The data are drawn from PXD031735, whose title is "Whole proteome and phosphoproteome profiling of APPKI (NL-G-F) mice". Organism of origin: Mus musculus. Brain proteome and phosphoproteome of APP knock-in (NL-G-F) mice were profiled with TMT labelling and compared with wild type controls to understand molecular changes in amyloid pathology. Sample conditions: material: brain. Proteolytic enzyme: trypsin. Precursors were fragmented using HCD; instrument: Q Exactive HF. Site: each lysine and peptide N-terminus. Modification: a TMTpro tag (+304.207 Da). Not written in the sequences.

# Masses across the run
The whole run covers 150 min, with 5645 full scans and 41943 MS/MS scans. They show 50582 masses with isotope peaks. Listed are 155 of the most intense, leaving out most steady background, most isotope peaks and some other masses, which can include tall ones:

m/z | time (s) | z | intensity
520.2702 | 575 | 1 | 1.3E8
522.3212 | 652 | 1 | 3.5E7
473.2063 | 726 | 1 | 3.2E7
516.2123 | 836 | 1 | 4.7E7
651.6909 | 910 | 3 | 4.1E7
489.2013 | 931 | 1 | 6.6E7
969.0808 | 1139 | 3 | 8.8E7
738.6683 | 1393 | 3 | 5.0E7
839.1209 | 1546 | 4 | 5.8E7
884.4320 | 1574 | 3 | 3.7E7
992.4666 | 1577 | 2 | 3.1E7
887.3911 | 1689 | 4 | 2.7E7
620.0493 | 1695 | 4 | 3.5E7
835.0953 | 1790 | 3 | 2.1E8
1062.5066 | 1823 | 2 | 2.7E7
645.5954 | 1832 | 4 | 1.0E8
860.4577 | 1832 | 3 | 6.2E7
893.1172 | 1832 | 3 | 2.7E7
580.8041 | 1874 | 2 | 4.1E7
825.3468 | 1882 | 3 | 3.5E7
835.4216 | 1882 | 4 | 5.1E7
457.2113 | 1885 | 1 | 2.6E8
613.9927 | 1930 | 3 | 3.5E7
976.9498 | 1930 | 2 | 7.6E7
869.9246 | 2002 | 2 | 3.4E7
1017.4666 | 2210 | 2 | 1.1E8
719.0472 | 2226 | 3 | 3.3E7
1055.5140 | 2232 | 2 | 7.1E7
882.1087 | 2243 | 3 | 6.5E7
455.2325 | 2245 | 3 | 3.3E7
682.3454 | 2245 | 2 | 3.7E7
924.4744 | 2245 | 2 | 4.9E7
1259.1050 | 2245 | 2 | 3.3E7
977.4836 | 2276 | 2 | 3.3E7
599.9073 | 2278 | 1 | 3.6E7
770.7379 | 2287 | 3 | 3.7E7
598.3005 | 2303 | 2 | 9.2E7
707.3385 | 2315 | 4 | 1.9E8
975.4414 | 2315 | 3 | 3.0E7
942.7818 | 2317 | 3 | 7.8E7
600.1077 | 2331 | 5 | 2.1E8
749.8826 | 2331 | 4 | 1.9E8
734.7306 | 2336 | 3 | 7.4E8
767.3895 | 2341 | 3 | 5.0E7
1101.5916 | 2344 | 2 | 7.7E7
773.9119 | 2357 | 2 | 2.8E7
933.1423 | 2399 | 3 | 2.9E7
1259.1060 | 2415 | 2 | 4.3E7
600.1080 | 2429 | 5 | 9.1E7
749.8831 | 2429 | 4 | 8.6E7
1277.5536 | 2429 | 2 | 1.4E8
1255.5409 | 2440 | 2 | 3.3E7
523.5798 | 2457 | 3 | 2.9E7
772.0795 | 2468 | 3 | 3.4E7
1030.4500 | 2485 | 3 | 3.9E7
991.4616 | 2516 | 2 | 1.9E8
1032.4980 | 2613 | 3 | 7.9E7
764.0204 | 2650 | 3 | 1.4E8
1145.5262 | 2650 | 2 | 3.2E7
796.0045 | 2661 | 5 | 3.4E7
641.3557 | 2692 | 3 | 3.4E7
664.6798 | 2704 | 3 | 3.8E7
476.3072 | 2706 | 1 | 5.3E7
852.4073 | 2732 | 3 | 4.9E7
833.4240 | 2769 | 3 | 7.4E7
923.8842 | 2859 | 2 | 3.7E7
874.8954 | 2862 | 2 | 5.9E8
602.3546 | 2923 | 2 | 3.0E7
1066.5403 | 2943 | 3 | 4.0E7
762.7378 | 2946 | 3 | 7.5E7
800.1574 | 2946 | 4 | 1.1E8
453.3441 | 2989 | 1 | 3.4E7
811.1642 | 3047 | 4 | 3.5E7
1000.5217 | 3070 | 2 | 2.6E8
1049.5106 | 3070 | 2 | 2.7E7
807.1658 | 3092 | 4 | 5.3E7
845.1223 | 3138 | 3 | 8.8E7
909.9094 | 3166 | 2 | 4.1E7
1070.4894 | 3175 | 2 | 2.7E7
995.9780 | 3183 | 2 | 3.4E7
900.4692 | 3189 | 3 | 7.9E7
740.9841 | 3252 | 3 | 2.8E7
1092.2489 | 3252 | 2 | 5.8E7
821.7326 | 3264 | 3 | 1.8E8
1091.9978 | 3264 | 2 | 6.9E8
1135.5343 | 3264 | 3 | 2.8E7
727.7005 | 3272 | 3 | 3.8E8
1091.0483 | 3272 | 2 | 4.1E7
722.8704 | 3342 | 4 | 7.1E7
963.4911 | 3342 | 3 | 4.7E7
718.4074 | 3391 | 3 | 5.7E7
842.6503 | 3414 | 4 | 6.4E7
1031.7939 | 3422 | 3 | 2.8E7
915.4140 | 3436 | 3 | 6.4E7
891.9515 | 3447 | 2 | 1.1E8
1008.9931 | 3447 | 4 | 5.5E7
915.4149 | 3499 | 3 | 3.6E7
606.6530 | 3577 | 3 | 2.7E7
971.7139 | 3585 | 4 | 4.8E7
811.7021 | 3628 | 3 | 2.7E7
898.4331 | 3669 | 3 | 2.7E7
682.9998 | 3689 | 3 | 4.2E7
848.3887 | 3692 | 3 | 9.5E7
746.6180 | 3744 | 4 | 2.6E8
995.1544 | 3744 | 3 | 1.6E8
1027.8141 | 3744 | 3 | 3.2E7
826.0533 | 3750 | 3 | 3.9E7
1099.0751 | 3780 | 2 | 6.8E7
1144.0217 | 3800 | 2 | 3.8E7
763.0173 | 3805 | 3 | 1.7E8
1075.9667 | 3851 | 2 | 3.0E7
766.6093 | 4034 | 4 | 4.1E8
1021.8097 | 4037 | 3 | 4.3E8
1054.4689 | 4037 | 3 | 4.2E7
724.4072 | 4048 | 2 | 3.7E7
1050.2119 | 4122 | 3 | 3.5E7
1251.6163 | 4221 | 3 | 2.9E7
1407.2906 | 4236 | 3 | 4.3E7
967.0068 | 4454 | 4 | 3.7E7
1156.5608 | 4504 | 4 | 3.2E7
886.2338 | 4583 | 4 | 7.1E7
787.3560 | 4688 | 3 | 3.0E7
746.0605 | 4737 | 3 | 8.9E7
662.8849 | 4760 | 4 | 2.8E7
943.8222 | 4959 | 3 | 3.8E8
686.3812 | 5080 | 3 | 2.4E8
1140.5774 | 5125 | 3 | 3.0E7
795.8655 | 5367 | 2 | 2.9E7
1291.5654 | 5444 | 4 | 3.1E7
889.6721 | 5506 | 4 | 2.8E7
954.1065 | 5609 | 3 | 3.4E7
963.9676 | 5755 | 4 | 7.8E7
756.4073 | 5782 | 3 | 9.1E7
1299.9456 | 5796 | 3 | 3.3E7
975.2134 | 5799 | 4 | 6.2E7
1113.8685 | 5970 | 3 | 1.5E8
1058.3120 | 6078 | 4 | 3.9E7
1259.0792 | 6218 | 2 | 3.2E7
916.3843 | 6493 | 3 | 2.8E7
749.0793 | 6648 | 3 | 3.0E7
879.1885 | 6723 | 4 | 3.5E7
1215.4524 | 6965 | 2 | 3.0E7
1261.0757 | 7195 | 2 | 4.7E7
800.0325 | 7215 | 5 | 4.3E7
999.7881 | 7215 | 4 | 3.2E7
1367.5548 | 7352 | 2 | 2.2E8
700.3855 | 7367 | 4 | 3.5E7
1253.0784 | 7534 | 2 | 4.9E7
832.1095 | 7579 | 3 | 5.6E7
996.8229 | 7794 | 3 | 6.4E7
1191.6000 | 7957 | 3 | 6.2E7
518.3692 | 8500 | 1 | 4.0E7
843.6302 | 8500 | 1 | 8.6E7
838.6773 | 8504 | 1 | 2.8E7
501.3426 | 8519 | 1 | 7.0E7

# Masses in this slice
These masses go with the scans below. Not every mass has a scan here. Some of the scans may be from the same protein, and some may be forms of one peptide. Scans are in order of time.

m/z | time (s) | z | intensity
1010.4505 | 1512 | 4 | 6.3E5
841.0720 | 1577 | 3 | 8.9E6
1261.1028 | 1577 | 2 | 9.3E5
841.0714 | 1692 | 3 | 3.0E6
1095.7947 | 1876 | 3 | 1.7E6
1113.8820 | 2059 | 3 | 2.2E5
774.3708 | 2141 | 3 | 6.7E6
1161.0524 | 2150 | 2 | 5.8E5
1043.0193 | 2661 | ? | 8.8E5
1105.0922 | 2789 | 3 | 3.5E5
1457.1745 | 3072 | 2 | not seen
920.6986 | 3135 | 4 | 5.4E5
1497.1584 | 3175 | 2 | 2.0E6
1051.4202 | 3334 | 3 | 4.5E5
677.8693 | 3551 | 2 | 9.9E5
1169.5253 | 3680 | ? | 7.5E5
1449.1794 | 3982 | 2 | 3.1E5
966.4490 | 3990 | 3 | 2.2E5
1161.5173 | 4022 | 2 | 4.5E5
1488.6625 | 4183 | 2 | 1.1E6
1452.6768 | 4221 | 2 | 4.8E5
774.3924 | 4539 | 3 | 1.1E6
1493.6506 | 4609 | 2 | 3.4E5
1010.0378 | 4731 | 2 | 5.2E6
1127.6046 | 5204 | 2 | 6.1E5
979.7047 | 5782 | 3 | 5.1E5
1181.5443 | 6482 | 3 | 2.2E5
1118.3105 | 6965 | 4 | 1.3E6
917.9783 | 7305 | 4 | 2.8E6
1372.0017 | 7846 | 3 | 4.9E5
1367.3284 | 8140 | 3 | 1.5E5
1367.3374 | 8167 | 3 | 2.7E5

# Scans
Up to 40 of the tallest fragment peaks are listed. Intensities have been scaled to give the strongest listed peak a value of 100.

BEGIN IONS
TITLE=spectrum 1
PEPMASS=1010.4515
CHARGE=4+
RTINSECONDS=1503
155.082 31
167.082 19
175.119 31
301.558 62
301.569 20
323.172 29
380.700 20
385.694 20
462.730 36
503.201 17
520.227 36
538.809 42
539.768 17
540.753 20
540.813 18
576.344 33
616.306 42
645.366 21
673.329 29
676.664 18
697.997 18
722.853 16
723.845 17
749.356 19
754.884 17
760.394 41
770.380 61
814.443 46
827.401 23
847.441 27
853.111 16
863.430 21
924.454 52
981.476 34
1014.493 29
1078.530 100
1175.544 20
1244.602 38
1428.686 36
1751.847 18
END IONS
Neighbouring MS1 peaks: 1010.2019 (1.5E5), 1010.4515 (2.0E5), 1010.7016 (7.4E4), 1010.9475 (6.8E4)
Sequence: RDS[Phospho]DM[Oxidation]ASHIQQPGGHGNPGPAPSPS[Phospho]PGPGPGPGASER as its M+2 isotope
Reliability: 0.90
Source protein: Asc-type amino acid transporter 1 (Slc7a10, P63115)
Peak assignments:
1078.53: y12
770.38: y8
924.45: y10
616.31: y6
760.39: b4-98
1244.60: y14-98
462.73: y10^2+
520.23: internal PGGHGN
1428.69: y16-98
981.48: y11
576.34: b2
155.08: internal PG
175.12: y1
323.17: internal PGPA
673.33: y7
827.40: y9
645.37: b3-98
385.69: y8^2+
380.70: b4-98^2+
539.77: y12^2+
503.20: b5^2+

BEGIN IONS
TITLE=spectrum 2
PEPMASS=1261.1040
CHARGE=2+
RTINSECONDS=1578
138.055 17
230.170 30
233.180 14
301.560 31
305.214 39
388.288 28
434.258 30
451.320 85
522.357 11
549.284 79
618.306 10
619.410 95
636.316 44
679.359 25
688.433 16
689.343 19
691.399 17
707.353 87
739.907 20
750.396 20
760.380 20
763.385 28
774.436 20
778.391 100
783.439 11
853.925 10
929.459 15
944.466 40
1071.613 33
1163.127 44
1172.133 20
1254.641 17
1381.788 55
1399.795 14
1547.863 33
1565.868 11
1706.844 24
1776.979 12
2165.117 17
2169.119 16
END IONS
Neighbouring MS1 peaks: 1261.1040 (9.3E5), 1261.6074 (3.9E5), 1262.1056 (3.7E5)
Sequence: EN[Deamidated]SAAPS[Phospho]PGRPQS[Phospho]ASPAK
Reliability: 0.90
Source protein: Paralemmin-1 (Palm, Q9Z0P4)
Peak assignments:
778.39: b5
619.41: y3
707.35: b4
451.32: y1
549.28: b2
1381.79: y11-98
636.32: b3
305.21: cleaved tag
1071.61: y8-98
434.26: b1
679.36: a4
750.40: a5
760.38: b5-18
689.34: b4-18
691.40: y11-98^2+
1254.64: b10-98
688.43: y4-18
522.36: y2
618.31: b3-18

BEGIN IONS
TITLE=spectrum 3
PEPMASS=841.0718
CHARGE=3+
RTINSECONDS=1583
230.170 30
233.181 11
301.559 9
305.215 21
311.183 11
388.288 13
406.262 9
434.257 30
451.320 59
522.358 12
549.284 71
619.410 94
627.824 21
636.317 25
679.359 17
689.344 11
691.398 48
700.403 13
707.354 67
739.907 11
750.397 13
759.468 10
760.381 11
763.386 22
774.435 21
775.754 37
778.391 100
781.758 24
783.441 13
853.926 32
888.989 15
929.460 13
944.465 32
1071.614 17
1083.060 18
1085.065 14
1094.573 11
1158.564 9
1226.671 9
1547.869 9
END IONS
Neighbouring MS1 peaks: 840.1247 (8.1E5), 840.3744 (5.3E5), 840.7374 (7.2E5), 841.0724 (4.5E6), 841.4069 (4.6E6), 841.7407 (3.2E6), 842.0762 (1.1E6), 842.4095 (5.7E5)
The same neutral mass as scan 2, at another charge and at about the same time. A modification may sit on another residue here, which would move the fragments between the two sites. Shared peaks include scan 2's b1, b2, y1, y2 and y3.
Sequence: EN[Deamidated]S[Phospho]AAPSPGRPQS[Phospho]ASPAK
Reliability: 0.90
Source protein: Paralemmin-1 (Palm, Q9Z0P4)
Peak assignments:
619.41: y3
549.28: b2
451.32: y1
691.40: y11-98^2+
434.26: b1
627.82: b10-98^2+
305.22: cleaved tag
1071.61: y8-98
783.44: y13-98^2+
522.36: y2
311.18: internal PGR
760.38: b5-98
689.34: b4-98
759.47: y5-18
406.26: a1

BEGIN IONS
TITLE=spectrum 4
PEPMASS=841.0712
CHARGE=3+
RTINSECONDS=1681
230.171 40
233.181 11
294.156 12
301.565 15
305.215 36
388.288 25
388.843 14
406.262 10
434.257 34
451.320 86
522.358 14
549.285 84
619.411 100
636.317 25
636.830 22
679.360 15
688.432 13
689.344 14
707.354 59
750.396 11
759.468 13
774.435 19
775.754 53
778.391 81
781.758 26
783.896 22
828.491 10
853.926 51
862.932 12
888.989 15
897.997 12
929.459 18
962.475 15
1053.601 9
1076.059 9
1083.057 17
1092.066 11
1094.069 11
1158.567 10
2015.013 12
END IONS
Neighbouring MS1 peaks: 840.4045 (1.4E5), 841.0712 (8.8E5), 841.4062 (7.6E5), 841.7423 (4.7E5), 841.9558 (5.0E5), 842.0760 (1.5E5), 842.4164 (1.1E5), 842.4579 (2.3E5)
Same neutral mass as scan 2, at another charge, but 2 min later. A modification may sit on another residue here, which would move the fragments between the two sites. Shared peaks include scan 2's b1, b2, y1, y2 and y3.
Sequence: EN[Deamidated]S[Phospho]AAPSPGRPQS[Phospho]ASPAK
Reliability: 0.60
Source protein: Paralemmin-1 (Palm, Q9Z0P4), if the peptide is right
Peak assignments:
619.41: y3
451.32: y1
549.29: b2
305.22: cleaved tag
434.26: b1
783.90: y12^2+
689.34: b4-98
522.36: y2
759.47: y5-18
688.43: y4-18
406.26: a1

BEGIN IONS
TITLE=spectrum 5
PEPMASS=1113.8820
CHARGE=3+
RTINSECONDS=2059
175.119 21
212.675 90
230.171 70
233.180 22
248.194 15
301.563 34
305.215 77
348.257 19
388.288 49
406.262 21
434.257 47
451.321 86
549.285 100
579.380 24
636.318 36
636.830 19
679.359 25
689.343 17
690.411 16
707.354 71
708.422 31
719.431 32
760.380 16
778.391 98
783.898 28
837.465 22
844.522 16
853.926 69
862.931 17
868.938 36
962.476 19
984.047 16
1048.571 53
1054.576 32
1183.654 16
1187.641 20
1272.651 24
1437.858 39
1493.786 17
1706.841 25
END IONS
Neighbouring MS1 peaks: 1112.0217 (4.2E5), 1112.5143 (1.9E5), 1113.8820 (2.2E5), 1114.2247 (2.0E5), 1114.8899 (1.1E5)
Relative to scan 3, this peptide measures about 818.43 Da heavier. Shared peaks include that scan's b1, b2 and y1. Moved by the same mass: that scan's y3 to 1437.86 (y7 here).
Sequence: EN[Deamidated]S[Phospho]AAPSPGRPQS[Phospho]ASPAKEEQK
Reliability: 0.85
Source protein: Paralemmin-1 (Palm, Q9Z0P4)
Peak assignments:
549.29: b2
451.32: y1
305.22: cleaved tag
434.26: b1
1437.86: y7
719.43: y7^2+
708.42: y3
579.38: y2
837.47: y4
406.26: a1
689.34: b4-98
690.41: y3-18
760.38: b5-98

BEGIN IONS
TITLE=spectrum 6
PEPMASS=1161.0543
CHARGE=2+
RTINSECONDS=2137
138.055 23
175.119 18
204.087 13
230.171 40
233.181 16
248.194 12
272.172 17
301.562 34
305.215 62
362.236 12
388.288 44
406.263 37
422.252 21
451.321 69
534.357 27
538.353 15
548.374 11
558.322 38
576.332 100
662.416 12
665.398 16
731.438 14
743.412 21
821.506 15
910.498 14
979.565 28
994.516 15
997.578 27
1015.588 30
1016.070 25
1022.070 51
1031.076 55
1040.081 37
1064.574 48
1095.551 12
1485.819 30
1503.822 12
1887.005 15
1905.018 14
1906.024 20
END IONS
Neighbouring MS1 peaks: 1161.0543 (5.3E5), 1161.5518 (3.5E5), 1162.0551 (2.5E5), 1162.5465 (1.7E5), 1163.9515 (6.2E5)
Sequence: TST[Phospho]PVRSPGGST[Phospho]MM[Oxidation]K
Reliability: 0.20
Not ruled out: TST[Phospho]PVRSPGGS[Phospho]TMM[Oxidation]K, 0.15; TST[Phospho]PVRS[Phospho]PGGSTMM[Oxidation]K, 0.15; TST[Phospho]PVRS[Phospho]PGGSTM[Oxidation]MK, 0.10
The site of the modification is ambiguous.
Source protein: Paralemmin-1 (Palm, Q9Z0P4), if the peptide is right
Peak assignments under the best match:
576.33: b3-98
451.32: y1
305.22: cleaved tag
406.26: b1
1015.59: b7-98
534.36: y2-64
665.40: y3-64
1095.55: b7-18

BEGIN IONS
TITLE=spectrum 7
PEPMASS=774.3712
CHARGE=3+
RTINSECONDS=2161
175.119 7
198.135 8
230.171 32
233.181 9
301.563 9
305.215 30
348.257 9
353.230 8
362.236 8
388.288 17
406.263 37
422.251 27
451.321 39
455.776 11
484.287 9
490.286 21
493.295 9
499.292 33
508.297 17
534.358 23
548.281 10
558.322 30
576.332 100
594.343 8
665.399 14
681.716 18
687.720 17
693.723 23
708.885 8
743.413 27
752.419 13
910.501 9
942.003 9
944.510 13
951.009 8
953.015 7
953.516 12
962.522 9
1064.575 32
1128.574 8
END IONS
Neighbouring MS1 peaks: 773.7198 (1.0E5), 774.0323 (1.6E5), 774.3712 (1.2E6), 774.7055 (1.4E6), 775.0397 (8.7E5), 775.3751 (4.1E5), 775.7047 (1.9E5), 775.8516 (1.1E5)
Sequence: TSTPVRS[Phospho]PGGS[Phospho]TMM[Oxidation]K
Reliability: 0.30
Not ruled out: TSTPVRS[Phospho]PGGST[Phospho]MM[Oxidation]K, 0.30; TST[Phospho]PVRS[Phospho]PGGSTMM[Oxidation]K, 0.25
The site of the modification is ambiguous.
Source protein: Paralemmin-1 (Palm, Q9Z0P4)
Peak assignments under the best match:
576.33: b3-18
451.32: y1
406.26: b1
305.22: cleaved tag
534.36: y2-64
508.30: b7-98^2+
665.40: y3-64
548.28: b7-18^2+
493.30: b2
353.23: internal PVR
594.34: b3

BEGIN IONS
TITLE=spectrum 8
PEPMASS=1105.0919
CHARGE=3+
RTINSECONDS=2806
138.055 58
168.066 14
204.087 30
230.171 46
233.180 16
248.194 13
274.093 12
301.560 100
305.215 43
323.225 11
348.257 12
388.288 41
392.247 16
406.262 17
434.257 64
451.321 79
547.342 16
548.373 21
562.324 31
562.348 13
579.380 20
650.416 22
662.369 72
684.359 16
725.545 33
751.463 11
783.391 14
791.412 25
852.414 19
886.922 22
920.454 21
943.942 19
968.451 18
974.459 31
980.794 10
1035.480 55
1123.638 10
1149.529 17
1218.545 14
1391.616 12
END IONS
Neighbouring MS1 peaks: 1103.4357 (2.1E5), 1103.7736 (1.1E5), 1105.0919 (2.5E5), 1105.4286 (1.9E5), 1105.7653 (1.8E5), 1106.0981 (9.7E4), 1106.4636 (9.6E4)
Sequence: ELDEEDNS[Phospho]S[Phospho]S[Phospho]S[Phospho]EEDRESTAQK
Reliability: 0.98
Source protein: Formin-binding protein 4 (Fnbp4, Q6ZQ03)
Peak assignments:
451.32: y1
662.37: b3
434.26: b1
1035.48: b6
305.22: cleaved tag
562.32: y7^2+
791.41: b4
650.42: y3
920.45: b5
579.38: y2
406.26: a1
1149.53: b7
684.36: y9^2+
547.34: b2
1218.55: b8-98
783.39: y11-98^2+
562.35: y2-17
751.46: y4
1123.64: y7

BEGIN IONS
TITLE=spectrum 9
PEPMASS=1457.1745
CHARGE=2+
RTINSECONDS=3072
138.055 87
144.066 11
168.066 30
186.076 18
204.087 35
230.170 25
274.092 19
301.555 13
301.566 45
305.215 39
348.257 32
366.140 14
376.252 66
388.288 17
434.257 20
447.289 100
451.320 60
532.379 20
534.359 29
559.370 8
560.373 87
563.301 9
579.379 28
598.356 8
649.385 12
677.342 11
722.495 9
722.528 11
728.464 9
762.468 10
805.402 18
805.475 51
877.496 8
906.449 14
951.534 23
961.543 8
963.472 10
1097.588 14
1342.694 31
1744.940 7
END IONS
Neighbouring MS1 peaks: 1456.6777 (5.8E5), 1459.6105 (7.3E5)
Sequence: EENQTGPTTT[Phospho]PSDTQDLDM[Oxidation]K as its M+1 isotope
Reliability: 0.30
Not ruled out: EENQTGPTTTPSDT[Phospho]QDLDM[Oxidation]K as its M+1 isotope, 0.20; EENQTGPTTTPS[Phospho]DTQDLDM[Oxidation]K as its M+1 isotope, 0.15; EENQTGPT[Phospho]TTPSDTQDLDM[Oxidation]K as its M+1 isotope, 0.15
The site of the modification is ambiguous.
Source protein: Paralemmin-1 (Palm, Q9Z0P4), if the peptide is right
Peak assignments under the best match:
451.32: y1
305.22: cleaved tag
534.36: y2-64
434.26: b1
805.40: b4
906.45: b5
649.39: y3-64
677.34: b3
762.47: y4-64
963.47: b6
563.30: b2
877.50: y5-64
598.36: y2

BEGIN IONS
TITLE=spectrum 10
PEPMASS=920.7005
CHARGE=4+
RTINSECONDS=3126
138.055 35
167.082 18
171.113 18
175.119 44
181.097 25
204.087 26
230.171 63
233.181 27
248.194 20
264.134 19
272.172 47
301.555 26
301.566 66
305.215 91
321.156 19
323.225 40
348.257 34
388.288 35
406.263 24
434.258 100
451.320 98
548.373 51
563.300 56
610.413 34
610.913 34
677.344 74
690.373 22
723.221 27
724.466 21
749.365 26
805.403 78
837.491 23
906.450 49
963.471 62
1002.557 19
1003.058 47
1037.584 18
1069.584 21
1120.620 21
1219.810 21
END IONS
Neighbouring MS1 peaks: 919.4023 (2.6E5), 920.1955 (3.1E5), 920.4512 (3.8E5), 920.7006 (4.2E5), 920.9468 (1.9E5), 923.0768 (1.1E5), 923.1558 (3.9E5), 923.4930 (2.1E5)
Sequence: EENQTGPT[Phospho]TT[Phospho]PSDTQDLDM[Oxidation]KKPR as its M+2 isotope
Reliability: 0.20
Not ruled out: EENQTGPTTT[Phospho]PS[Phospho]DTQDLDM[Oxidation]KKPR as its M+2 isotope, 0.20; EENQTGPTT[Phospho]T[Phospho]PSDTQDLDM[Oxidation]KKPR as its M+2 isotope, 0.15; EENQTGPTTT[Phospho]PSDT[Phospho]QDLDM[Oxidation]KKPR as its M+2 isotope, 0.10
The site of the modification is ambiguous.
Source protein: Paralemmin-1 (Palm, Q9Z0P4), if the peptide is right
Peak assignments under the best match:
434.26: b1
305.22: cleaved tag
805.40: b4
677.34: b3
963.47: b6
563.30: b2
906.45: b5
272.17: y2
175.12: y1
406.26: a1
1069.58: y13-17^2+
1219.81: y5-64

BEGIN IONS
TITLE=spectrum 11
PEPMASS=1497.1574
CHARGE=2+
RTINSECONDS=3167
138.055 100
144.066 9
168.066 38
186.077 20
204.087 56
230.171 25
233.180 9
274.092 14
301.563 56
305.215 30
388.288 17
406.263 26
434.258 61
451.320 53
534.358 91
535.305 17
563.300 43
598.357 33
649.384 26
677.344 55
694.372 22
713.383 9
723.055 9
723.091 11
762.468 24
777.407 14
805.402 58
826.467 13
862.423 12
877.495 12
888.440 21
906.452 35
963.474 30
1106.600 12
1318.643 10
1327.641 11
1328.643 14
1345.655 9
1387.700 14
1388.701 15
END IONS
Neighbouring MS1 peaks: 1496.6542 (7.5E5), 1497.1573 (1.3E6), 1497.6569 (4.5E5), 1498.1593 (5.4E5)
Sequence: EENQTGPTTT[Phospho]PSDT[Phospho]QDLDM[Oxidation]K as its M+1 isotope
Reliability: 0.20
Not ruled out: EENQTGPTTT[Phospho]PS[Phospho]DTQDLDM[Oxidation]K as its M+1 isotope, 0.20; EENQTGPTTTPS[Phospho]DT[Phospho]QDLDM[Oxidation]K as its M+1 isotope, 0.10; EENQTGPT[Phospho]TTPSDT[Phospho]QDLDM[Oxidation]K as its M+1 isotope, 0.10
The site of the modification is ambiguous.
Source protein: Paralemmin-1 (Palm, Q9Z0P4), if the peptide is right
Peak assignments under the best match:
534.36: y2-64
434.26: b1
805.40: b4
677.34: b3
451.32: y1
563.30: b2
906.45: b5
598.36: y2
305.22: cleaved tag
963.47: b6
406.26: a1
649.38: y3-64
762.47: y4-64
888.44: b5-18
535.31: a2
777.41: a4
826.47: y4
877.50: y5-64
713.38: y3
1345.66: b10-98

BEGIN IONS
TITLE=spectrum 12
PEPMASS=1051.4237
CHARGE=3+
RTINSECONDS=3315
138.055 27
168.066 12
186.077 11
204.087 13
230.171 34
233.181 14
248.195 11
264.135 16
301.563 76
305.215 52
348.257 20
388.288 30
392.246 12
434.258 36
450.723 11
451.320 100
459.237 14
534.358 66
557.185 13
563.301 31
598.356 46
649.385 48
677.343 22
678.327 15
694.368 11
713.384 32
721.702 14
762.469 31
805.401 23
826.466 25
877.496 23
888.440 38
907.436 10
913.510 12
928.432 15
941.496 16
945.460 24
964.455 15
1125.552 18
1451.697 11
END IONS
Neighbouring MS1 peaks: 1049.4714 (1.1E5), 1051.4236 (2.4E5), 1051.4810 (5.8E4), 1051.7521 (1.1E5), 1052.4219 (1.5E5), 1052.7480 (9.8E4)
Sequence: EENQT[Phospho]GPTT[Phospho]T[Phospho]PS[Phospho]DTQDLDM[Oxidation]K
Reliability: 0.20
Not ruled out: EENQT[Phospho]GPT[Phospho]TT[Phospho]PS[Phospho]DTQDLDM[Oxidation]K, 0.20; EENQT[Phospho]GPT[Phospho]TT[Phospho]PSDT[Phospho]QDLDM[Oxidation]K, 0.15; EENQT[Phospho]GPTT[Phospho]T[Phospho]PSDT[Phospho]QDLDM[Oxidation]K, 0.15
The site of the modification is ambiguous.
Source protein: Paralemmin-1 (Palm, Q9Z0P4), if the peptide is right
Peak assignments under the best match:
451.32: y1
534.36: y2-64
305.22: cleaved tag
649.39: y3-64
598.36: y2
888.44: b5-98
434.26: b1
713.38: y3
563.30: b2
762.47: y4-64
826.47: y4
945.46: b6-98
805.40: b4
877.50: y5-64
677.34: b3
941.50: y5
1451.70: y10-98

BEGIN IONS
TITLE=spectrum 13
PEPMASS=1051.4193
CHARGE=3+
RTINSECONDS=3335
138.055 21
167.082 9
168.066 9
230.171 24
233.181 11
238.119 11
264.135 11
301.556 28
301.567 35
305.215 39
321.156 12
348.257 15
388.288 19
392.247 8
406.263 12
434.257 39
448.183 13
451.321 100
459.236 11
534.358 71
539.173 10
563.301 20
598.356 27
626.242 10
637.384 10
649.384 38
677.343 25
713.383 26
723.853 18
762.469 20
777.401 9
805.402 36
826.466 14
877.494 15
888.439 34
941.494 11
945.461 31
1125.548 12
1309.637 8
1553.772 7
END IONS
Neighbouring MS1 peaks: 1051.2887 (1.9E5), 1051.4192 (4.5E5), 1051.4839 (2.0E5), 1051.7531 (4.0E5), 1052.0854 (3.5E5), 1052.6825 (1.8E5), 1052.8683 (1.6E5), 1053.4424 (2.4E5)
Sequence: EENQT[Phospho]GPTTT[Phospho]PS[Phospho]DT[Phospho]QDLDM[Oxidation]K
Reliability: 0.15
Not ruled out: EENQT[Phospho]GPTT[Phospho]T[Phospho]PS[Phospho]DTQDLDM[Oxidation]K, 0.15; EENQT[Phospho]GPT[Phospho]TT[Phospho]PS[Phospho]DTQDLDM[Oxidation]K, 0.10; EENQT[Phospho]GPTT[Phospho]T[Phospho]PSDT[Phospho]QDLDM[Oxidation]K, 0.10
The site of the modification is ambiguous.
Source protein: Paralemmin-1 (Palm, Q9Z0P4), if the peptide is right
Peak assignments under the best match:
451.32: y1
534.36: y2-64
305.22: cleaved tag
434.26: b1
649.38: y3-64
805.40: b4
888.44: b5-98
945.46: b6-98
598.36: y2
713.38: y3
677.34: b3
762.47: y4-64
563.30: b2
877.49: y5-64
826.47: y4
406.26: a1
941.49: y5
777.40: a4

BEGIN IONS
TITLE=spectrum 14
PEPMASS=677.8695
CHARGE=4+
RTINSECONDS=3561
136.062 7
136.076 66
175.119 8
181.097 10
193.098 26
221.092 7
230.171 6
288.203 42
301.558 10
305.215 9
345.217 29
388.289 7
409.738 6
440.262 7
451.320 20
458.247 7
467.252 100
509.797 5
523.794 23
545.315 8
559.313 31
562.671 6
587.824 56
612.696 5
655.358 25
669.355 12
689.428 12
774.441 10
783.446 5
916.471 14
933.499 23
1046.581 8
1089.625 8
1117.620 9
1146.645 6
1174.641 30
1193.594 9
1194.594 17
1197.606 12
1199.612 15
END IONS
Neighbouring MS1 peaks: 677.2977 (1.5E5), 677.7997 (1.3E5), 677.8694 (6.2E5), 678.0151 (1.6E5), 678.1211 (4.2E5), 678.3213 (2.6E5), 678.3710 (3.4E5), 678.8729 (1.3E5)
Sequence: unassigned

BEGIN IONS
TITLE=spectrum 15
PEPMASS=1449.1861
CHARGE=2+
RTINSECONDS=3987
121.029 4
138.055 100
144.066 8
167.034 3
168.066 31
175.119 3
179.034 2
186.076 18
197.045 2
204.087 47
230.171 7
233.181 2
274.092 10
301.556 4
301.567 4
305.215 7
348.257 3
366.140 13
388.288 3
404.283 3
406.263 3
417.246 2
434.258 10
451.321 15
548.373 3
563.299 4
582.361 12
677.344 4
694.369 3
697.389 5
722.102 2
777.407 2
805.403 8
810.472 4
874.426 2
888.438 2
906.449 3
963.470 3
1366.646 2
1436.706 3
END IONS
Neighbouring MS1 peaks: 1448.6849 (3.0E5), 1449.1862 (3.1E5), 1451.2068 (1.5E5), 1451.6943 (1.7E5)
Sequence: EENQTGPTTT[Phospho]PSDTQDLDMK as its M+1 isotope
Reliability: 0.45
Not ruled out: EENQTGPTTTPSDT[Phospho]QDLDMK as its M+1 isotope, 0.15; EENQTGPTT[Phospho]TPSDTQDLDMK as its M+1 isotope, 0.15; EENQTGPT[Phospho]TTPSDTQDLDMK as its M+1 isotope, 0.10
The site of the modification is ambiguous.
Source protein: Paralemmin-1 (Palm, Q9Z0P4)
Peak assignments under the best match:
451.32: y1
582.36: y2
434.26: b1
805.40: b4
305.22: cleaved tag
697.39: y3
677.34: b3
563.30: b2
810.47: y4
963.47: b6
906.45: b5
406.26: a1
777.41: a4
888.44: b5-18

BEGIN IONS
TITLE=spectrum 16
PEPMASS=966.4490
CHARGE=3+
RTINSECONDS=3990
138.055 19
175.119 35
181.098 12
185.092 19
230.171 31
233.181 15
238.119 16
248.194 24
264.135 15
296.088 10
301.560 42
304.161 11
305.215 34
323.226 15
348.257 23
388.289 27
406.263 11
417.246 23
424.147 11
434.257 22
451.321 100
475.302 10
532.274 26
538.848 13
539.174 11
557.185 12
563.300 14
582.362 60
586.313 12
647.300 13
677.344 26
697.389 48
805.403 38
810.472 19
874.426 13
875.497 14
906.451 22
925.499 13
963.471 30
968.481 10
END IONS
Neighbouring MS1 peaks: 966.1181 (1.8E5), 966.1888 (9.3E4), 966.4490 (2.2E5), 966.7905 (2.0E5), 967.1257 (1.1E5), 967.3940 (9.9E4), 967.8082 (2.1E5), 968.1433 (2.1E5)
Sequence: EENQTGPTTT[Phospho]PSDTQDLDMK as its M+1 isotope
Reliability: 0.50
Not ruled out: EENQTGPTTTPS[Phospho]DTQDLDMK as its M+1 isotope, 0.10; EENQTGPTT[Phospho]TPSDTQDLDMK as its M+1 isotope, 0.10; EENQTGPT[Phospho]TTPSDTQDLDMK as its M+1 isotope, 0.10
The site of the modification is ambiguous.
Source protein: Paralemmin-1 (Palm, Q9Z0P4), if the peptide is right
Peak assignments under the best match:
451.32: y1
582.36: y2
697.39: y3
805.40: b4
305.22: cleaved tag
963.47: b6
677.34: b3
434.26: b1
906.45: b5
810.47: y4
185.09: internal PS
563.30: b2
925.50: y5
406.26: a1

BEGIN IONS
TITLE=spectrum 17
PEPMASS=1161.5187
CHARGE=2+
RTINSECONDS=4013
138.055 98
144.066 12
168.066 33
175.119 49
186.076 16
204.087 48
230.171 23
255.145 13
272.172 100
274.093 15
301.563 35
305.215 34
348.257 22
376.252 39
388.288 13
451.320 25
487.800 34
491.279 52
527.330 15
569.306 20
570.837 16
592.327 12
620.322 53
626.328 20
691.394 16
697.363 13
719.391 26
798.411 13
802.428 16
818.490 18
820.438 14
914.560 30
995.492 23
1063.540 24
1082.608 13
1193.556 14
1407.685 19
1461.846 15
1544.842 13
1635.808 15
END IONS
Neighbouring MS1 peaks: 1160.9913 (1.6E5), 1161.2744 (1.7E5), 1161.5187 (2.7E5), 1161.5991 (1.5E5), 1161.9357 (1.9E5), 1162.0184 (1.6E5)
Sequence: ADEVTLS[Phospho]EAGS[Phospho]TAGPAEPR
Reliability: 0.85
Not ruled out: ADEVT[Phospho]LSEAGS[Phospho]TAGPAEPR, 0.05; ADEVTLS[Phospho]EAGST[Phospho]AGPAEPR, 0.05
The site of the modification is ambiguous.
Source protein: Paralemmin-1 (Palm, Q9Z0P4)
Peak assignments under the best match:
272.17: y2
620.32: b3
491.28: b2
175.12: y1
376.25: b1
305.22: cleaved tag
719.39: b4
995.49: y11-98
348.26: a1
569.31: y5
626.33: y6
802.43: b5-18
691.39: a4
820.44: b5
798.41: y8
255.15: y2-17
697.36: y7
592.33: a3

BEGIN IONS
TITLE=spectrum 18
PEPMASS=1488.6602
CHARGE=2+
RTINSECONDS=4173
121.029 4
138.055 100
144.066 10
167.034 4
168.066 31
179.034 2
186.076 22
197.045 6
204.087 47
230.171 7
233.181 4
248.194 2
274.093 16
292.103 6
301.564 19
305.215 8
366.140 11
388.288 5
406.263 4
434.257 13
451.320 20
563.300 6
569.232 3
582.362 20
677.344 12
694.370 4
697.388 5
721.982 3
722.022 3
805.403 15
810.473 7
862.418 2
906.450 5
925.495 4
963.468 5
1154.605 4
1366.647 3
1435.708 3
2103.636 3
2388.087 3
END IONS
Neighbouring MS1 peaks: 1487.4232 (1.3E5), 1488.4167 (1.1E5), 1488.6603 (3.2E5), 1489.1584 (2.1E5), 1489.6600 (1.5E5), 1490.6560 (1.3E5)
Sequence: EENQTGPTTT[Phospho]PS[Phospho]DTQDLDMK
Reliability: 0.40
Not ruled out: EENQTGPTT[Phospho]T[Phospho]PSDTQDLDMK, 0.15; EENQTGPT[Phospho]TT[Phospho]PSDTQDLDMK, 0.15; EENQTGPT[Phospho]TTPS[Phospho]DTQDLDMK, 0.15
The site of the modification is ambiguous.
Source protein: Paralemmin-1 (Palm, Q9Z0P4), if the peptide is right
Peak assignments under the best match:
582.36: y2
451.32: y1
805.40: b4
434.26: b1
677.34: b3
305.22: cleaved tag
810.47: y4
563.30: b2
963.47: b6
697.39: y3
906.45: b5
406.26: a1
1154.61: y7
925.50: y5
1435.71: y10-98

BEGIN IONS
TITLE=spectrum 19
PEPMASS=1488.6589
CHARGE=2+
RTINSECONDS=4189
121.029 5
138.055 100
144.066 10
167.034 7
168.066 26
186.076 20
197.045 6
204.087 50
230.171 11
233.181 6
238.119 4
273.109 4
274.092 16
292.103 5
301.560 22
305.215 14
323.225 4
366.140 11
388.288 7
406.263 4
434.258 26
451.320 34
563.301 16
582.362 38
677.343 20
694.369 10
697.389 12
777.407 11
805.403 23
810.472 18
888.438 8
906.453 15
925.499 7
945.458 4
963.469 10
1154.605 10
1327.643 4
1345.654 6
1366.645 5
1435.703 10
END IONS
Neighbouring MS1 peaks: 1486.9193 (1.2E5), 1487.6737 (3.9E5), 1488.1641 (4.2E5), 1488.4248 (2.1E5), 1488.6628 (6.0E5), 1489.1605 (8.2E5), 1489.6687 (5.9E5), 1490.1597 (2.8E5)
Sequence: EENQTGPTTT[Phospho]PS[Phospho]DTQDLDMK
Reliability: 0.60
Not ruled out: EENQTGPTT[Phospho]TPS[Phospho]DTQDLDMK, 0.20; EENQTGPT[Phospho]TTPS[Phospho]DTQDLDMK, 0.15
The site of the modification is ambiguous.
Source protein: Paralemmin-1 (Palm, Q9Z0P4)
Peak assignments under the best match:
582.36: y2
451.32: y1
434.26: b1
805.40: b4
677.34: b3
810.47: y4
563.30: b2
906.45: b5
305.22: cleaved tag
697.39: y3
777.41: a4
963.47: b6
1435.70: y10-98
1154.61: y7
888.44: b5-18
925.50: y5
1345.65: b10-98
945.46: b6-18
406.26: a1

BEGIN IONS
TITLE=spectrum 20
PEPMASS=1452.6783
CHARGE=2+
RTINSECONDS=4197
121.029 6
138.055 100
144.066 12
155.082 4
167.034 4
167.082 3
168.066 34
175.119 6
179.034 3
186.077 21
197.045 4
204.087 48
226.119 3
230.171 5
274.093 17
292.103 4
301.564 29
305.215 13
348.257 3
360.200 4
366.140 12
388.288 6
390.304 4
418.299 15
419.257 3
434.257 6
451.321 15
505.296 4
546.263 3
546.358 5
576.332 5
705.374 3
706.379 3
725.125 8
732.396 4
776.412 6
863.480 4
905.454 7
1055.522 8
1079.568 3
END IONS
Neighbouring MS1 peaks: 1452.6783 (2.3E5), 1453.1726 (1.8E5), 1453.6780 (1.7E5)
Sequence: LQSTEFS[Phospho]PSGSEAGSPGLQNGEGQR
Reliability: 0.45
Not ruled out: LQSTEFSPSGSEAGS[Phospho]PGLQNGEGQR, 0.30; LQSTEFSPSGS[Phospho]EAGSPGLQNGEGQR, 0.05; LQSTEFSPS[Phospho]GSEAGSPGLQNGEGQR, 0.05
The site of the modification is ambiguous.
Source protein: Dematin (Dmtn, Q9WV69)
Peak assignments under the best match:
418.30: b1
305.22: cleaved tag
1055.52: y10
175.12: y1
546.36: b2
360.20: y3
390.30: a1
863.48: b5
546.26: y5
1079.57: b7-98

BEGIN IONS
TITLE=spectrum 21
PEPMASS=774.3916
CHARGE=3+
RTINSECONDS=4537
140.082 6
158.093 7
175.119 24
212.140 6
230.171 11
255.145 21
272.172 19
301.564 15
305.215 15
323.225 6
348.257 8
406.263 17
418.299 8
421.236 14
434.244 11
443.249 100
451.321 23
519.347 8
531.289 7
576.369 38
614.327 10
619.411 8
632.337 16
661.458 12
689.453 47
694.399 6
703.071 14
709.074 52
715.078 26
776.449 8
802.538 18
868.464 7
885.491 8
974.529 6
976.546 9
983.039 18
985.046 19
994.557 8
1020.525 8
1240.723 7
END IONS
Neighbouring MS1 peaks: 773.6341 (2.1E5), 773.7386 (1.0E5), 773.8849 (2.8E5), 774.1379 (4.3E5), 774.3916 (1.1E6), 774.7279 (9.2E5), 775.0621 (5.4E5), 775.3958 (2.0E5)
Sequence: TLGIIS[Phospho]QAST[Phospho]PRTTGTPR
Reliability: 0.70
Not ruled out: TLGIISQAS[Phospho]T[Phospho]PRTTGTPR, 0.25; TLGIIS[Phospho]QAS[Phospho]TPRTTGTPR, 0.05
The site of the modification is ambiguous.
Source protein: Dematin (Dmtn, Q9WV69)
Peak assignments under the best match:
443.25: y8^2+
689.45: b4
576.37: b3
175.12: y1
255.15: y2-17
272.17: y2
802.54: b5
406.26: b1
632.34: y6
305.22: cleaved tag
661.46: a4
434.24: y8-18^2+
614.33: y6-18
885.49: y8
519.35: b2
531.29: y5
868.46: y8-17
158.09: y1-17

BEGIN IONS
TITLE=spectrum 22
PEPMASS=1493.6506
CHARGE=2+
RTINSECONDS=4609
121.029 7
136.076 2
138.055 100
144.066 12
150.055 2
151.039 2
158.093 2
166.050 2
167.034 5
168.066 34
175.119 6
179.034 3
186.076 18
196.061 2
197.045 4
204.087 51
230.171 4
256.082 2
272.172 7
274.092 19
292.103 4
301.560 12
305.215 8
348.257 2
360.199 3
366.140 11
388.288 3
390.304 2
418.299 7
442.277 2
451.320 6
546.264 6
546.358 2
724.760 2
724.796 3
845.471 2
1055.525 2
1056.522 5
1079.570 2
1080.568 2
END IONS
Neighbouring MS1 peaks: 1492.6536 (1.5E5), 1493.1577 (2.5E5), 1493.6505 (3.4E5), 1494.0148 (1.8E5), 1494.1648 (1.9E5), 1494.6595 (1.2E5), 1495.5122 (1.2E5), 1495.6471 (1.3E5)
Sequence: LQS[Phospho]TEFSPSGSEAGS[Phospho]PGLQNGEGQR as its M+2 isotope
Reliability: 0.20
Not ruled out: LQSTEFS[Phospho]PSGSEAGS[Phospho]PGLQNGEGQR as its M+2 isotope, 0.20; LQST[Phospho]EFSPSGSEAGS[Phospho]PGLQNGEGQR as its M+2 isotope, 0.15
The site of the modification is ambiguous.
Source protein: Dematin (Dmtn, Q9WV69), if the peptide is right
Peak assignments under the best match:
305.22: cleaved tag
418.30: b1
175.12: y1
546.26: y5
1056.52: y10 iso1
360.20: y3
546.36: b2
1055.53: y10
158.09: y1-17
1080.57: b7-98 iso1
390.30: a1
845.47: b5-98
1079.57: b7-98

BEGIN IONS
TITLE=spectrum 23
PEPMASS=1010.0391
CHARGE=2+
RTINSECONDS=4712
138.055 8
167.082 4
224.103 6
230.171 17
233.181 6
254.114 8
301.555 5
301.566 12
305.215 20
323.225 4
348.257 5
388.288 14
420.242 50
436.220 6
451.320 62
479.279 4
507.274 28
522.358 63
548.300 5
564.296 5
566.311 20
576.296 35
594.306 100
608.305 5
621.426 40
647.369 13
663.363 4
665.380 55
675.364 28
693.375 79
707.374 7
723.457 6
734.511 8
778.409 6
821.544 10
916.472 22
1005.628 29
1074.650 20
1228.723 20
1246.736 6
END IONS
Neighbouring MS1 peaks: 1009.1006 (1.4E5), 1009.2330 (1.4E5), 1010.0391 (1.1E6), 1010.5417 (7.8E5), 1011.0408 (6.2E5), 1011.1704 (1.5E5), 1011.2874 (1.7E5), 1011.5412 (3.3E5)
Sequence: DSSVPGS[Phospho]PSSIVAK
Reliability: 0.99
Source protein: Dematin (Dmtn, Q9WV69)
Peak assignments:
594.31: b3
693.38: b4
522.36: y2
451.32: y1
665.38: a4
420.24: b1
621.43: y3
576.30: b3-18
1005.63: y7
675.36: b4-18
507.27: b2
916.47: b7-98
1228.72: y10-98
566.31: a3
305.22: cleaved tag
1074.65: y8-98
821.54: y5
734.51: y4
479.28: a2

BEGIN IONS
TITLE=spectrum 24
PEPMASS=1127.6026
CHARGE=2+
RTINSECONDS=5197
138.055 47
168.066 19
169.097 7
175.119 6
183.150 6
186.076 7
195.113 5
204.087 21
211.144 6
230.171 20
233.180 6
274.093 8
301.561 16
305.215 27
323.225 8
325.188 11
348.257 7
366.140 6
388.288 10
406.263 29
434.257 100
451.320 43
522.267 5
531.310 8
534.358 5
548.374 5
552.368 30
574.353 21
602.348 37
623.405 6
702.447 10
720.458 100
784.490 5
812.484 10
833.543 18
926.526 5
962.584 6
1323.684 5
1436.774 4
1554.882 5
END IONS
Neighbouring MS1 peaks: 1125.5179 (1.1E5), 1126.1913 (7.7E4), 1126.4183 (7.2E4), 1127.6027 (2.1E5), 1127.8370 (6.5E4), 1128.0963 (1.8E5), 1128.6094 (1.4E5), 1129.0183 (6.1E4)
Sequence: EPAPLNGS[Phospho]AAELPATK
Reliability: 0.99
Source protein: Paralemmin-1 (Palm, Q9Z0P4)
Peak assignments:
434.26: b1
720.46: y4
451.32: y1
602.35: b3
552.37: y2
406.26: a1
305.22: cleaved tag
574.35: a3
833.54: y5
325.19: internal PLN
812.48: b5
702.45: y4-18
531.31: b2
169.10: internal PA
211.14: internal PL
183.15: internal PL-28
962.58: y6
623.41: y3
784.49: a5
534.36: y2-18
1554.88: y13-98
1323.68: b11-98
926.53: b6
1436.77: b12-98

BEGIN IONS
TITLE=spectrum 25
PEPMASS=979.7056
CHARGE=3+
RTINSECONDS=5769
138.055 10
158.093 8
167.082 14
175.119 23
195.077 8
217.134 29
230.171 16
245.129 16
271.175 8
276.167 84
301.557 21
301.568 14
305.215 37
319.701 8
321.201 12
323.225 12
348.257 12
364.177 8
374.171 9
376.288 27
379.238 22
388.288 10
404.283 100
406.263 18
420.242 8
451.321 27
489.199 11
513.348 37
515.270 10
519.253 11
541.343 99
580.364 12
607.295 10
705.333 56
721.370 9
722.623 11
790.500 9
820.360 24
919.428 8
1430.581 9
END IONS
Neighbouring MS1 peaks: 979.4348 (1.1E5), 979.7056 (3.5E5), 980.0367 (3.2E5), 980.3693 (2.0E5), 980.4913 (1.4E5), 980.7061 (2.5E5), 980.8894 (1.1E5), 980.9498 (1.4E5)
Sequence: VHPFEDS[Phospho]DS[Phospho]S[Phospho]EDEVDWQDTR
Reliability: 0.95
Source protein: Serine/threonine-protein kinase RIO3 (Riok3, Q9DBU3)
Peak assignments:
404.28: b1
541.34: b2
276.17: y2
705.33: y5
513.35: a2
305.22: cleaved tag
217.13: internal PF-28
376.29: a1
820.36: y6
175.12: y1
245.13: internal PF
519.25: y4
489.20: internal PFED
607.30: b8-98^2+
515.27: b6^2+
374.17: y3-17
319.70: b3^2+
271.18: b2^2+
919.43: y7
158.09: y1-17

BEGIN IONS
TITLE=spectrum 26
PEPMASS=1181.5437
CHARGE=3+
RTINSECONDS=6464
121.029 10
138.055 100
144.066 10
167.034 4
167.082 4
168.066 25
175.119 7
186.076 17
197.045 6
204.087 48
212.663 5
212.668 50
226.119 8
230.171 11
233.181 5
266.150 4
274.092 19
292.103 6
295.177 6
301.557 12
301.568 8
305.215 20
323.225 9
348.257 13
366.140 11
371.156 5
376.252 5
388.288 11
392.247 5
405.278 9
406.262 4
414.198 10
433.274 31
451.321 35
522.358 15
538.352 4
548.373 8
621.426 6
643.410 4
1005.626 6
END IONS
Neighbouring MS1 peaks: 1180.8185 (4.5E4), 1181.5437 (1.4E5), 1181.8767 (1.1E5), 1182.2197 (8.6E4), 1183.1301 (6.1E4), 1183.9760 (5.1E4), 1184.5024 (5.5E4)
Sequence: QPLTS[Phospho]PGS[Phospho]VSS[Phospho]S[Phospho]RDSSVPGSPSSIVAK
Reliability: 0.10
Not ruled out: QPLTS[Phospho]PGS[Phospho]VS[Phospho]S[Phospho]SRDSSVPGSPSSIVAK, 0.10; QPLTS[Phospho]PGS[Phospho]VS[Phospho]SS[Phospho]RDSSVPGSPSSIVAK, 0.05; QPLTS[Phospho]PGSVS[Phospho]S[Phospho]S[Phospho]RDSSVPGSPSSIVAK, 0.05
The site of the modification is ambiguous.
Source protein: Dematin (Dmtn, Q9WV69), if the peptide is right
Peak assignments under the best match:
451.32: y1
433.27: b1
305.22: cleaved tag
522.36: y2
405.28: a1
1005.63: y7
621.43: y3
643.41: b3

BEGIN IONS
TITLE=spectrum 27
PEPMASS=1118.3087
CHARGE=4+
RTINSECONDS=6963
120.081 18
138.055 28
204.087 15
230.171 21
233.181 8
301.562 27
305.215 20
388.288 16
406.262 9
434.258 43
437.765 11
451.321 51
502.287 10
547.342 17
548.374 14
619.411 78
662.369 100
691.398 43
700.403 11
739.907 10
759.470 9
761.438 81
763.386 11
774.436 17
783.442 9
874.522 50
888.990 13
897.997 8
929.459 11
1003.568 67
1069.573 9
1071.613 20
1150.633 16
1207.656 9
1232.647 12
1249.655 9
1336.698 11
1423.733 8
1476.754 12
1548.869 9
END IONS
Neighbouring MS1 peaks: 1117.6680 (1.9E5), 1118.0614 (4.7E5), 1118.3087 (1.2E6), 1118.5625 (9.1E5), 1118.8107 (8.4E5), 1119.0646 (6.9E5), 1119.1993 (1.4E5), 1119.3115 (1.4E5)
Sequence: EIDVLEFGESAPAAS[Phospho]KENSAAPSPGRPQSAS[Phospho]PAK as its M+2 isotope
Reliability: 0.50
Not ruled out: EIDVLEFGESAPAASKENS[Phospho]AAPSPGRPQSAS[Phospho]PAK as its M+2 isotope, 0.15; EIDVLEFGESAPAAS[Phospho]KEN[Deamidated]SAAPSPGRPQS[Phospho]ASPAK as its M+1 isotope, 0.10; EIDVLEFGES[Phospho]APAASKENSAAPSPGRPQSAS[Phospho]PAK as its M+2 isotope, 0.10
Source protein: Paralemmin-1 (Palm, Q9Z0P4)
Peak assignments under the best match:
662.37: b3
761.44: b4
619.41: y3
1003.57: b6
451.32: y1
874.52: b5
434.26: b1
691.40: y11-98^2+
305.22: cleaved tag
1071.61: y8-98
120.08: imm(F)
547.34: b2
1150.63: b7
1476.75: b11-18
1336.70: b9
759.47: y5-98
1207.66: b8
783.44: y13-98^2+
406.26: a1
898.00: y16-98^2+
1423.73: b10

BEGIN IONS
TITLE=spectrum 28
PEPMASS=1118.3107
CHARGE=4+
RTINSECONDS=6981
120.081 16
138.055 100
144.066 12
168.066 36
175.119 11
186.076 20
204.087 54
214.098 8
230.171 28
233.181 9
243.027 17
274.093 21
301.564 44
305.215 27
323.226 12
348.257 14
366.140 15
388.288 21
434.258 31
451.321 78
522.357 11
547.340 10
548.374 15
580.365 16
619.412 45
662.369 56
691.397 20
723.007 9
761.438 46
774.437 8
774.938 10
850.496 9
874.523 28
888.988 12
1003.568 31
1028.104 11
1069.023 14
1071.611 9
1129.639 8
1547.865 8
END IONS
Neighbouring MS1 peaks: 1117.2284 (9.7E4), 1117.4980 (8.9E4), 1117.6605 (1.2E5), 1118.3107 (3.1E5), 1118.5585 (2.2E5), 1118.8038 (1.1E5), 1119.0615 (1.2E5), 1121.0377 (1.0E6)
Sequence: EIDVLEFGESAPAASKENSAAPS[Phospho]PGRPQSAS[Phospho]PAK as its M+2 isotope
Reliability: 0.40
Not ruled out: EIDVLEFGES[Phospho]APAASKENSAAPSPGRPQSAS[Phospho]PAK as its M+2 isotope, 0.15; EIDVLEFGESAPAASKENS[Phospho]AAPSPGRPQSAS[Phospho]PAK as its M+2 isotope, 0.10; EIDVLEFGESAPAAS[Phospho]KENSAAPSPGRPQSAS[Phospho]PAK as its M+2 isotope, 0.10
The site of the modification is ambiguous.
Source protein: Paralemmin-1 (Palm, Q9Z0P4), if the peptide is right
Peak assignments under the best match:
451.32: y1
662.37: b3
761.44: b4
619.41: y3
1003.57: b6
434.26: b1
874.52: b5
305.22: cleaved tag
691.40: y11-98^2+
120.08: imm(F)
522.36: y2
547.34: b2
1071.61: y8-98

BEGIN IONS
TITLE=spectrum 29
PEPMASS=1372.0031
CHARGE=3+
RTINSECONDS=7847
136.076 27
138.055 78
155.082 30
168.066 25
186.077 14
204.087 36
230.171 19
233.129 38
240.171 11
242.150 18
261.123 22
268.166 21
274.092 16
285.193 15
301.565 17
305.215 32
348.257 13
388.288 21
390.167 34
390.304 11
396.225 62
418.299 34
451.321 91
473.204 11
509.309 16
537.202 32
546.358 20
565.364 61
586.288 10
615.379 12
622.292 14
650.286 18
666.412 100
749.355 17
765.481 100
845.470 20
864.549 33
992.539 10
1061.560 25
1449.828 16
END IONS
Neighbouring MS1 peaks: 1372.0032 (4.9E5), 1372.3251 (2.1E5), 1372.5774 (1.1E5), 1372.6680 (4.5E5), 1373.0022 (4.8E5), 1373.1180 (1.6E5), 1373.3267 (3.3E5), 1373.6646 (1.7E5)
Sequence: LQS[Phospho]TEFS[Phospho]PSGSEAGSPGLQIYPYEM[Oxidation]LVVTNK
Reliability: 0.50
Not ruled out: LQST[Phospho]EFS[Phospho]PSGSEAGSPGLQIYPYEM[Oxidation]LVVTNK, 0.10; LQS[Phospho]TEFSPSGSEAGS[Phospho]PGLQIYPYEM[Oxidation]LVVTNK, 0.10
The site of the modification is ambiguous.
Source protein: a variant or close relative of Dematin (Dmtn, Q9WV69), if the peptide is right
Peak assignments under the best match:
765.48: y4
666.41: y3
451.32: y1
396.23: internal PGLQ
565.36: y2
233.13: internal YP-28
418.30: b1
390.17: internal PYE
864.55: y5
305.22: cleaved tag
537.20: internal PYEM[Oxidation]
155.08: internal PG
136.08: imm(Y)
261.12: internal YP
268.17: internal PGL
546.36: b2
845.47: b5-98
650.29: internal PYEM[Oxidation]L
242.15: internal LQ
749.36: internal PYEM[Oxidation]LV
1449.83: y10-64
509.31: internal PGLQI
615.38: b3-98
390.30: a1
992.54: b6-98

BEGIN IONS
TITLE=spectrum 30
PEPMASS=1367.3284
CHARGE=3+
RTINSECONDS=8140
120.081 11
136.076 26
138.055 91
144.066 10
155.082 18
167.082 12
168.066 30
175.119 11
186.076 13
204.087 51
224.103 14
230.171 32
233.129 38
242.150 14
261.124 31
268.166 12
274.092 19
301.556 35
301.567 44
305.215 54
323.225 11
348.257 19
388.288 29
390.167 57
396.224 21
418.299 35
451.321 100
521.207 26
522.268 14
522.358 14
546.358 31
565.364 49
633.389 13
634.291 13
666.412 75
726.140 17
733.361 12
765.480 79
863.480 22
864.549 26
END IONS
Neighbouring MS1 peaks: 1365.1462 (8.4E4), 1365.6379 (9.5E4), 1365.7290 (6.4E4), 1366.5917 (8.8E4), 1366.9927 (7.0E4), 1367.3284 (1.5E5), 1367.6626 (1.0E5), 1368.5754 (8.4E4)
Sequence: LQSTEFS[Phospho]PSGSEAGS[Phospho]PGLQIYPYEMLVVTNK as its M+2 isotope
Reliability: 0.45
Not ruled out: LQSTEFS[Phospho]PSGS[Phospho]EAGSPGLQIYPYEMLVVTNK as its M+2 isotope, 0.10; LQSTEFS[Phospho]PS[Phospho]GSEAGSPGLQIYPYEMLVVTNK as its M+2 isotope, 0.10; LQSTEFS[Phospho]PSGSEAGSPGLQIYPY[Phospho]EMLVVTNK as its M+2 isotope, 0.05
The site of the modification is ambiguous.
Source protein: a variant or close relative of Dematin (Dmtn, Q9WV69), if the peptide is right
Peak assignments under the best match:
451.32: y1
765.48: y4
666.41: y3
390.17: internal PYE
305.22: cleaved tag
565.36: y2
418.30: b1
546.36: b2
864.55: y5
521.21: internal PYEM
136.08: imm(Y)
863.48: b5
396.22: internal PGLQ
634.29: internal PYEML
633.39: b3
268.17: internal PGL
733.36: internal PYEMLV
120.08: imm(F)

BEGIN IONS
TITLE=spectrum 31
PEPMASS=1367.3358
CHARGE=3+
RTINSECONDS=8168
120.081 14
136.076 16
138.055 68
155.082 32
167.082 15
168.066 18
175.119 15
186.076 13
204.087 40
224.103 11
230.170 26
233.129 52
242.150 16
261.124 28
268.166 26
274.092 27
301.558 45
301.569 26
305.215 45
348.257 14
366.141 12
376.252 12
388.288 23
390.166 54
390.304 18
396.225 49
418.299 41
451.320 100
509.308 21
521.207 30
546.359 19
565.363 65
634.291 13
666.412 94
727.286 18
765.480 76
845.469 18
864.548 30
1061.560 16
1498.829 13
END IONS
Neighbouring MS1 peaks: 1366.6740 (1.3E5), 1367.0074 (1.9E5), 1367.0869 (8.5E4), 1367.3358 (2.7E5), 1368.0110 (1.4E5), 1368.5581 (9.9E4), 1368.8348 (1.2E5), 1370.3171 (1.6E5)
Sequence: LQS[Phospho]TEFS[Phospho]PSGSEAGSPGLQIYPYEMLVVTNK as its M+2 isotope
Reliability: 0.20
Not ruled out: LQST[Phospho]EFS[Phospho]PSGSEAGSPGLQIYPYEMLVVTNK as its M+2 isotope, 0.20; LQSTEFS[Phospho]PSGSEAGS[Phospho]PGLQIYPYEMLVVTNK as its M+2 isotope, 0.20
The site of the modification is ambiguous.
Source protein: a variant or close relative of Dematin (Dmtn, Q9WV69), if the peptide is right
Peak assignments under the best match:
451.32: y1
666.41: y3
765.48: y4
565.36: y2
390.17: internal PYE
396.23: internal PGLQ
305.22: cleaved tag
418.30: b1
521.21: internal PYEM
864.55: y5
268.17: internal PGL
509.31: internal PGLQI
546.36: b2
845.47: b5-98
390.30: a1
136.08: imm(Y)
120.08: imm(F)
634.29: internal PYEML

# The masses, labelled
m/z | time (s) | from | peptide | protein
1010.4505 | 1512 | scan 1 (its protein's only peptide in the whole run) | RDS[Phospho]DM[Oxidation]ASHIQQPGGHGNPGPAPSPS[Phospho]PGPGPGPGASER as its M+2 isotope | Slc7a10 (rests on one peptide)
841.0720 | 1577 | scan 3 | EN[Deamidated]S[Phospho]AAPSPGRPQS[Phospho]ASPAK | Palm
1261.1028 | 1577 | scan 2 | EN[Deamidated]SAAPS[Phospho]PGRPQS[Phospho]ASPAK | Palm
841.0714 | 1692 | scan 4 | EN[Deamidated]S[Phospho]AAPSPGRPQS[Phospho]ASPAK (uncertain) | Palm, if the peptide is right
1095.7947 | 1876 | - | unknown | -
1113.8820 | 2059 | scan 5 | EN[Deamidated]S[Phospho]AAPSPGRPQS[Phospho]ASPAKEEQK | Palm
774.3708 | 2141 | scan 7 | TSTPVRS[Phospho]PGGS[Phospho]TMM[Oxidation]K (site uncertain) | Palm
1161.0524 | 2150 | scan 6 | TST[Phospho]PVRSPGGST[Phospho]MM[Oxidation]K (only a guess) | Palm, if the peptide is right
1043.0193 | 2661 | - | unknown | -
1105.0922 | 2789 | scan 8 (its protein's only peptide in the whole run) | ELDEEDNS[Phospho]S[Phospho]S[Phospho]S[Phospho]EEDRESTAQK | Fnbp4 (rests on one peptide)
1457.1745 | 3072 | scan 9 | EENQTGPTTT[Phospho]PSDTQDLDM[Oxidation]K as its M+1 isotope (only a guess) | Palm, if the peptide is right
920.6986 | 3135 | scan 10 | EENQTGPT[Phospho]TT[Phospho]PSDTQDLDM[Oxidation]KKPR as its M+2 isotope (only a guess) | Palm, if the peptide is right
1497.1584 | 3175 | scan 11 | EENQTGPTTT[Phospho]PSDT[Phospho]QDLDM[Oxidation]K as its M+1 isotope (only a guess) | Palm, if the peptide is right
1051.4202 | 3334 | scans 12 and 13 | EENQT[Phospho]GPTT[Phospho]T[Phospho]PS[Phospho]DTQDLDM[Oxidation]K (only a guess) | Palm, if the peptide is right
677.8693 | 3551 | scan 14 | unknown | -
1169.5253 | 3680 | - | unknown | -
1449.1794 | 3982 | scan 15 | EENQTGPTTT[Phospho]PSDTQDLDMK as its M+1 isotope (site uncertain) | Palm
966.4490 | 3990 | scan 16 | EENQTGPTTT[Phospho]PSDTQDLDMK as its M+1 isotope (only a guess) | Palm, if the peptide is right
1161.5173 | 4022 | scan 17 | ADEVTLS[Phospho]EAGS[Phospho]TAGPAEPR (site uncertain) | Palm
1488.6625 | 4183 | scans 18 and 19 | EENQTGPTTT[Phospho]PS[Phospho]DTQDLDMK (site uncertain) | Palm
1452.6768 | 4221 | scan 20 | LQSTEFS[Phospho]PSGSEAGSPGLQNGEGQR (site uncertain) | Dmtn
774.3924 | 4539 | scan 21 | TLGIIS[Phospho]QAST[Phospho]PRTTGTPR (site uncertain) | Dmtn
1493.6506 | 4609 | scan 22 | LQS[Phospho]TEFSPSGSEAGS[Phospho]PGLQNGEGQR as its M+2 isotope (only a guess) | Dmtn, if the peptide is right
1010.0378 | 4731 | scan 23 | DSSVPGS[Phospho]PSSIVAK | Dmtn
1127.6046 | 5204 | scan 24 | EPAPLNGS[Phospho]AAELPATK | Palm
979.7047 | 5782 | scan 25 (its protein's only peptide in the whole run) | VHPFEDS[Phospho]DS[Phospho]S[Phospho]EDEVDWQDTR | Riok3 (rests on one peptide)
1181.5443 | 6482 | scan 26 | QPLTS[Phospho]PGS[Phospho]VSS[Phospho]S[Phospho]RDSSVPGSPSSIVAK (only a guess) | Dmtn, if the peptide is right
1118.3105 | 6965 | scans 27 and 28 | EIDVLEFGESAPAAS[Phospho]KENSAAPSPGRPQSAS[Phospho]PAK as its M+2 isotope (modification uncertain) | Palm
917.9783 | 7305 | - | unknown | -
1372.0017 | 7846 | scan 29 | LQS[Phospho]TEFS[Phospho]PSGSEAGSPGLQIYPYEM[Oxidation]LVVTNK (only a guess) | a variant or close relative of Dmtn, if the peptide is right
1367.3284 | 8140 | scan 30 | LQSTEFS[Phospho]PSGSEAGS[Phospho]PGLQIYPYEMLVVTNK as its M+2 isotope (only a guess) | a variant or close relative of Dmtn, if the peptide is right
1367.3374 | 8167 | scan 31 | LQS[Phospho]TEFS[Phospho]PSGSEAGSPGLQIYPYEMLVVTNK as its M+2 isotope (only a guess) | a variant or close relative of Dmtn, if the peptide is right

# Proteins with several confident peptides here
- Scans 2, 3, 5, 7, 15, 17, 19, 24 and 27: 7 peptides of Paralemmin-1 (Palm, Q9Z0P4). These scans cover residues 94-131, 151-165, 238-256 and 338-373 of its 383 residues. Scans 4, 6, 9, 10, 11, 12, 13, 16, 18 and 28 may belong here too.
- Scans 20, 21 and 23: 3 peptides of Dematin (Dmtn, Q9WV69). These scans cover residues 20-33, 105-122 and 301-325 of its 405 residues. Scans 22, 26, 29, 30 and 31 may belong here too.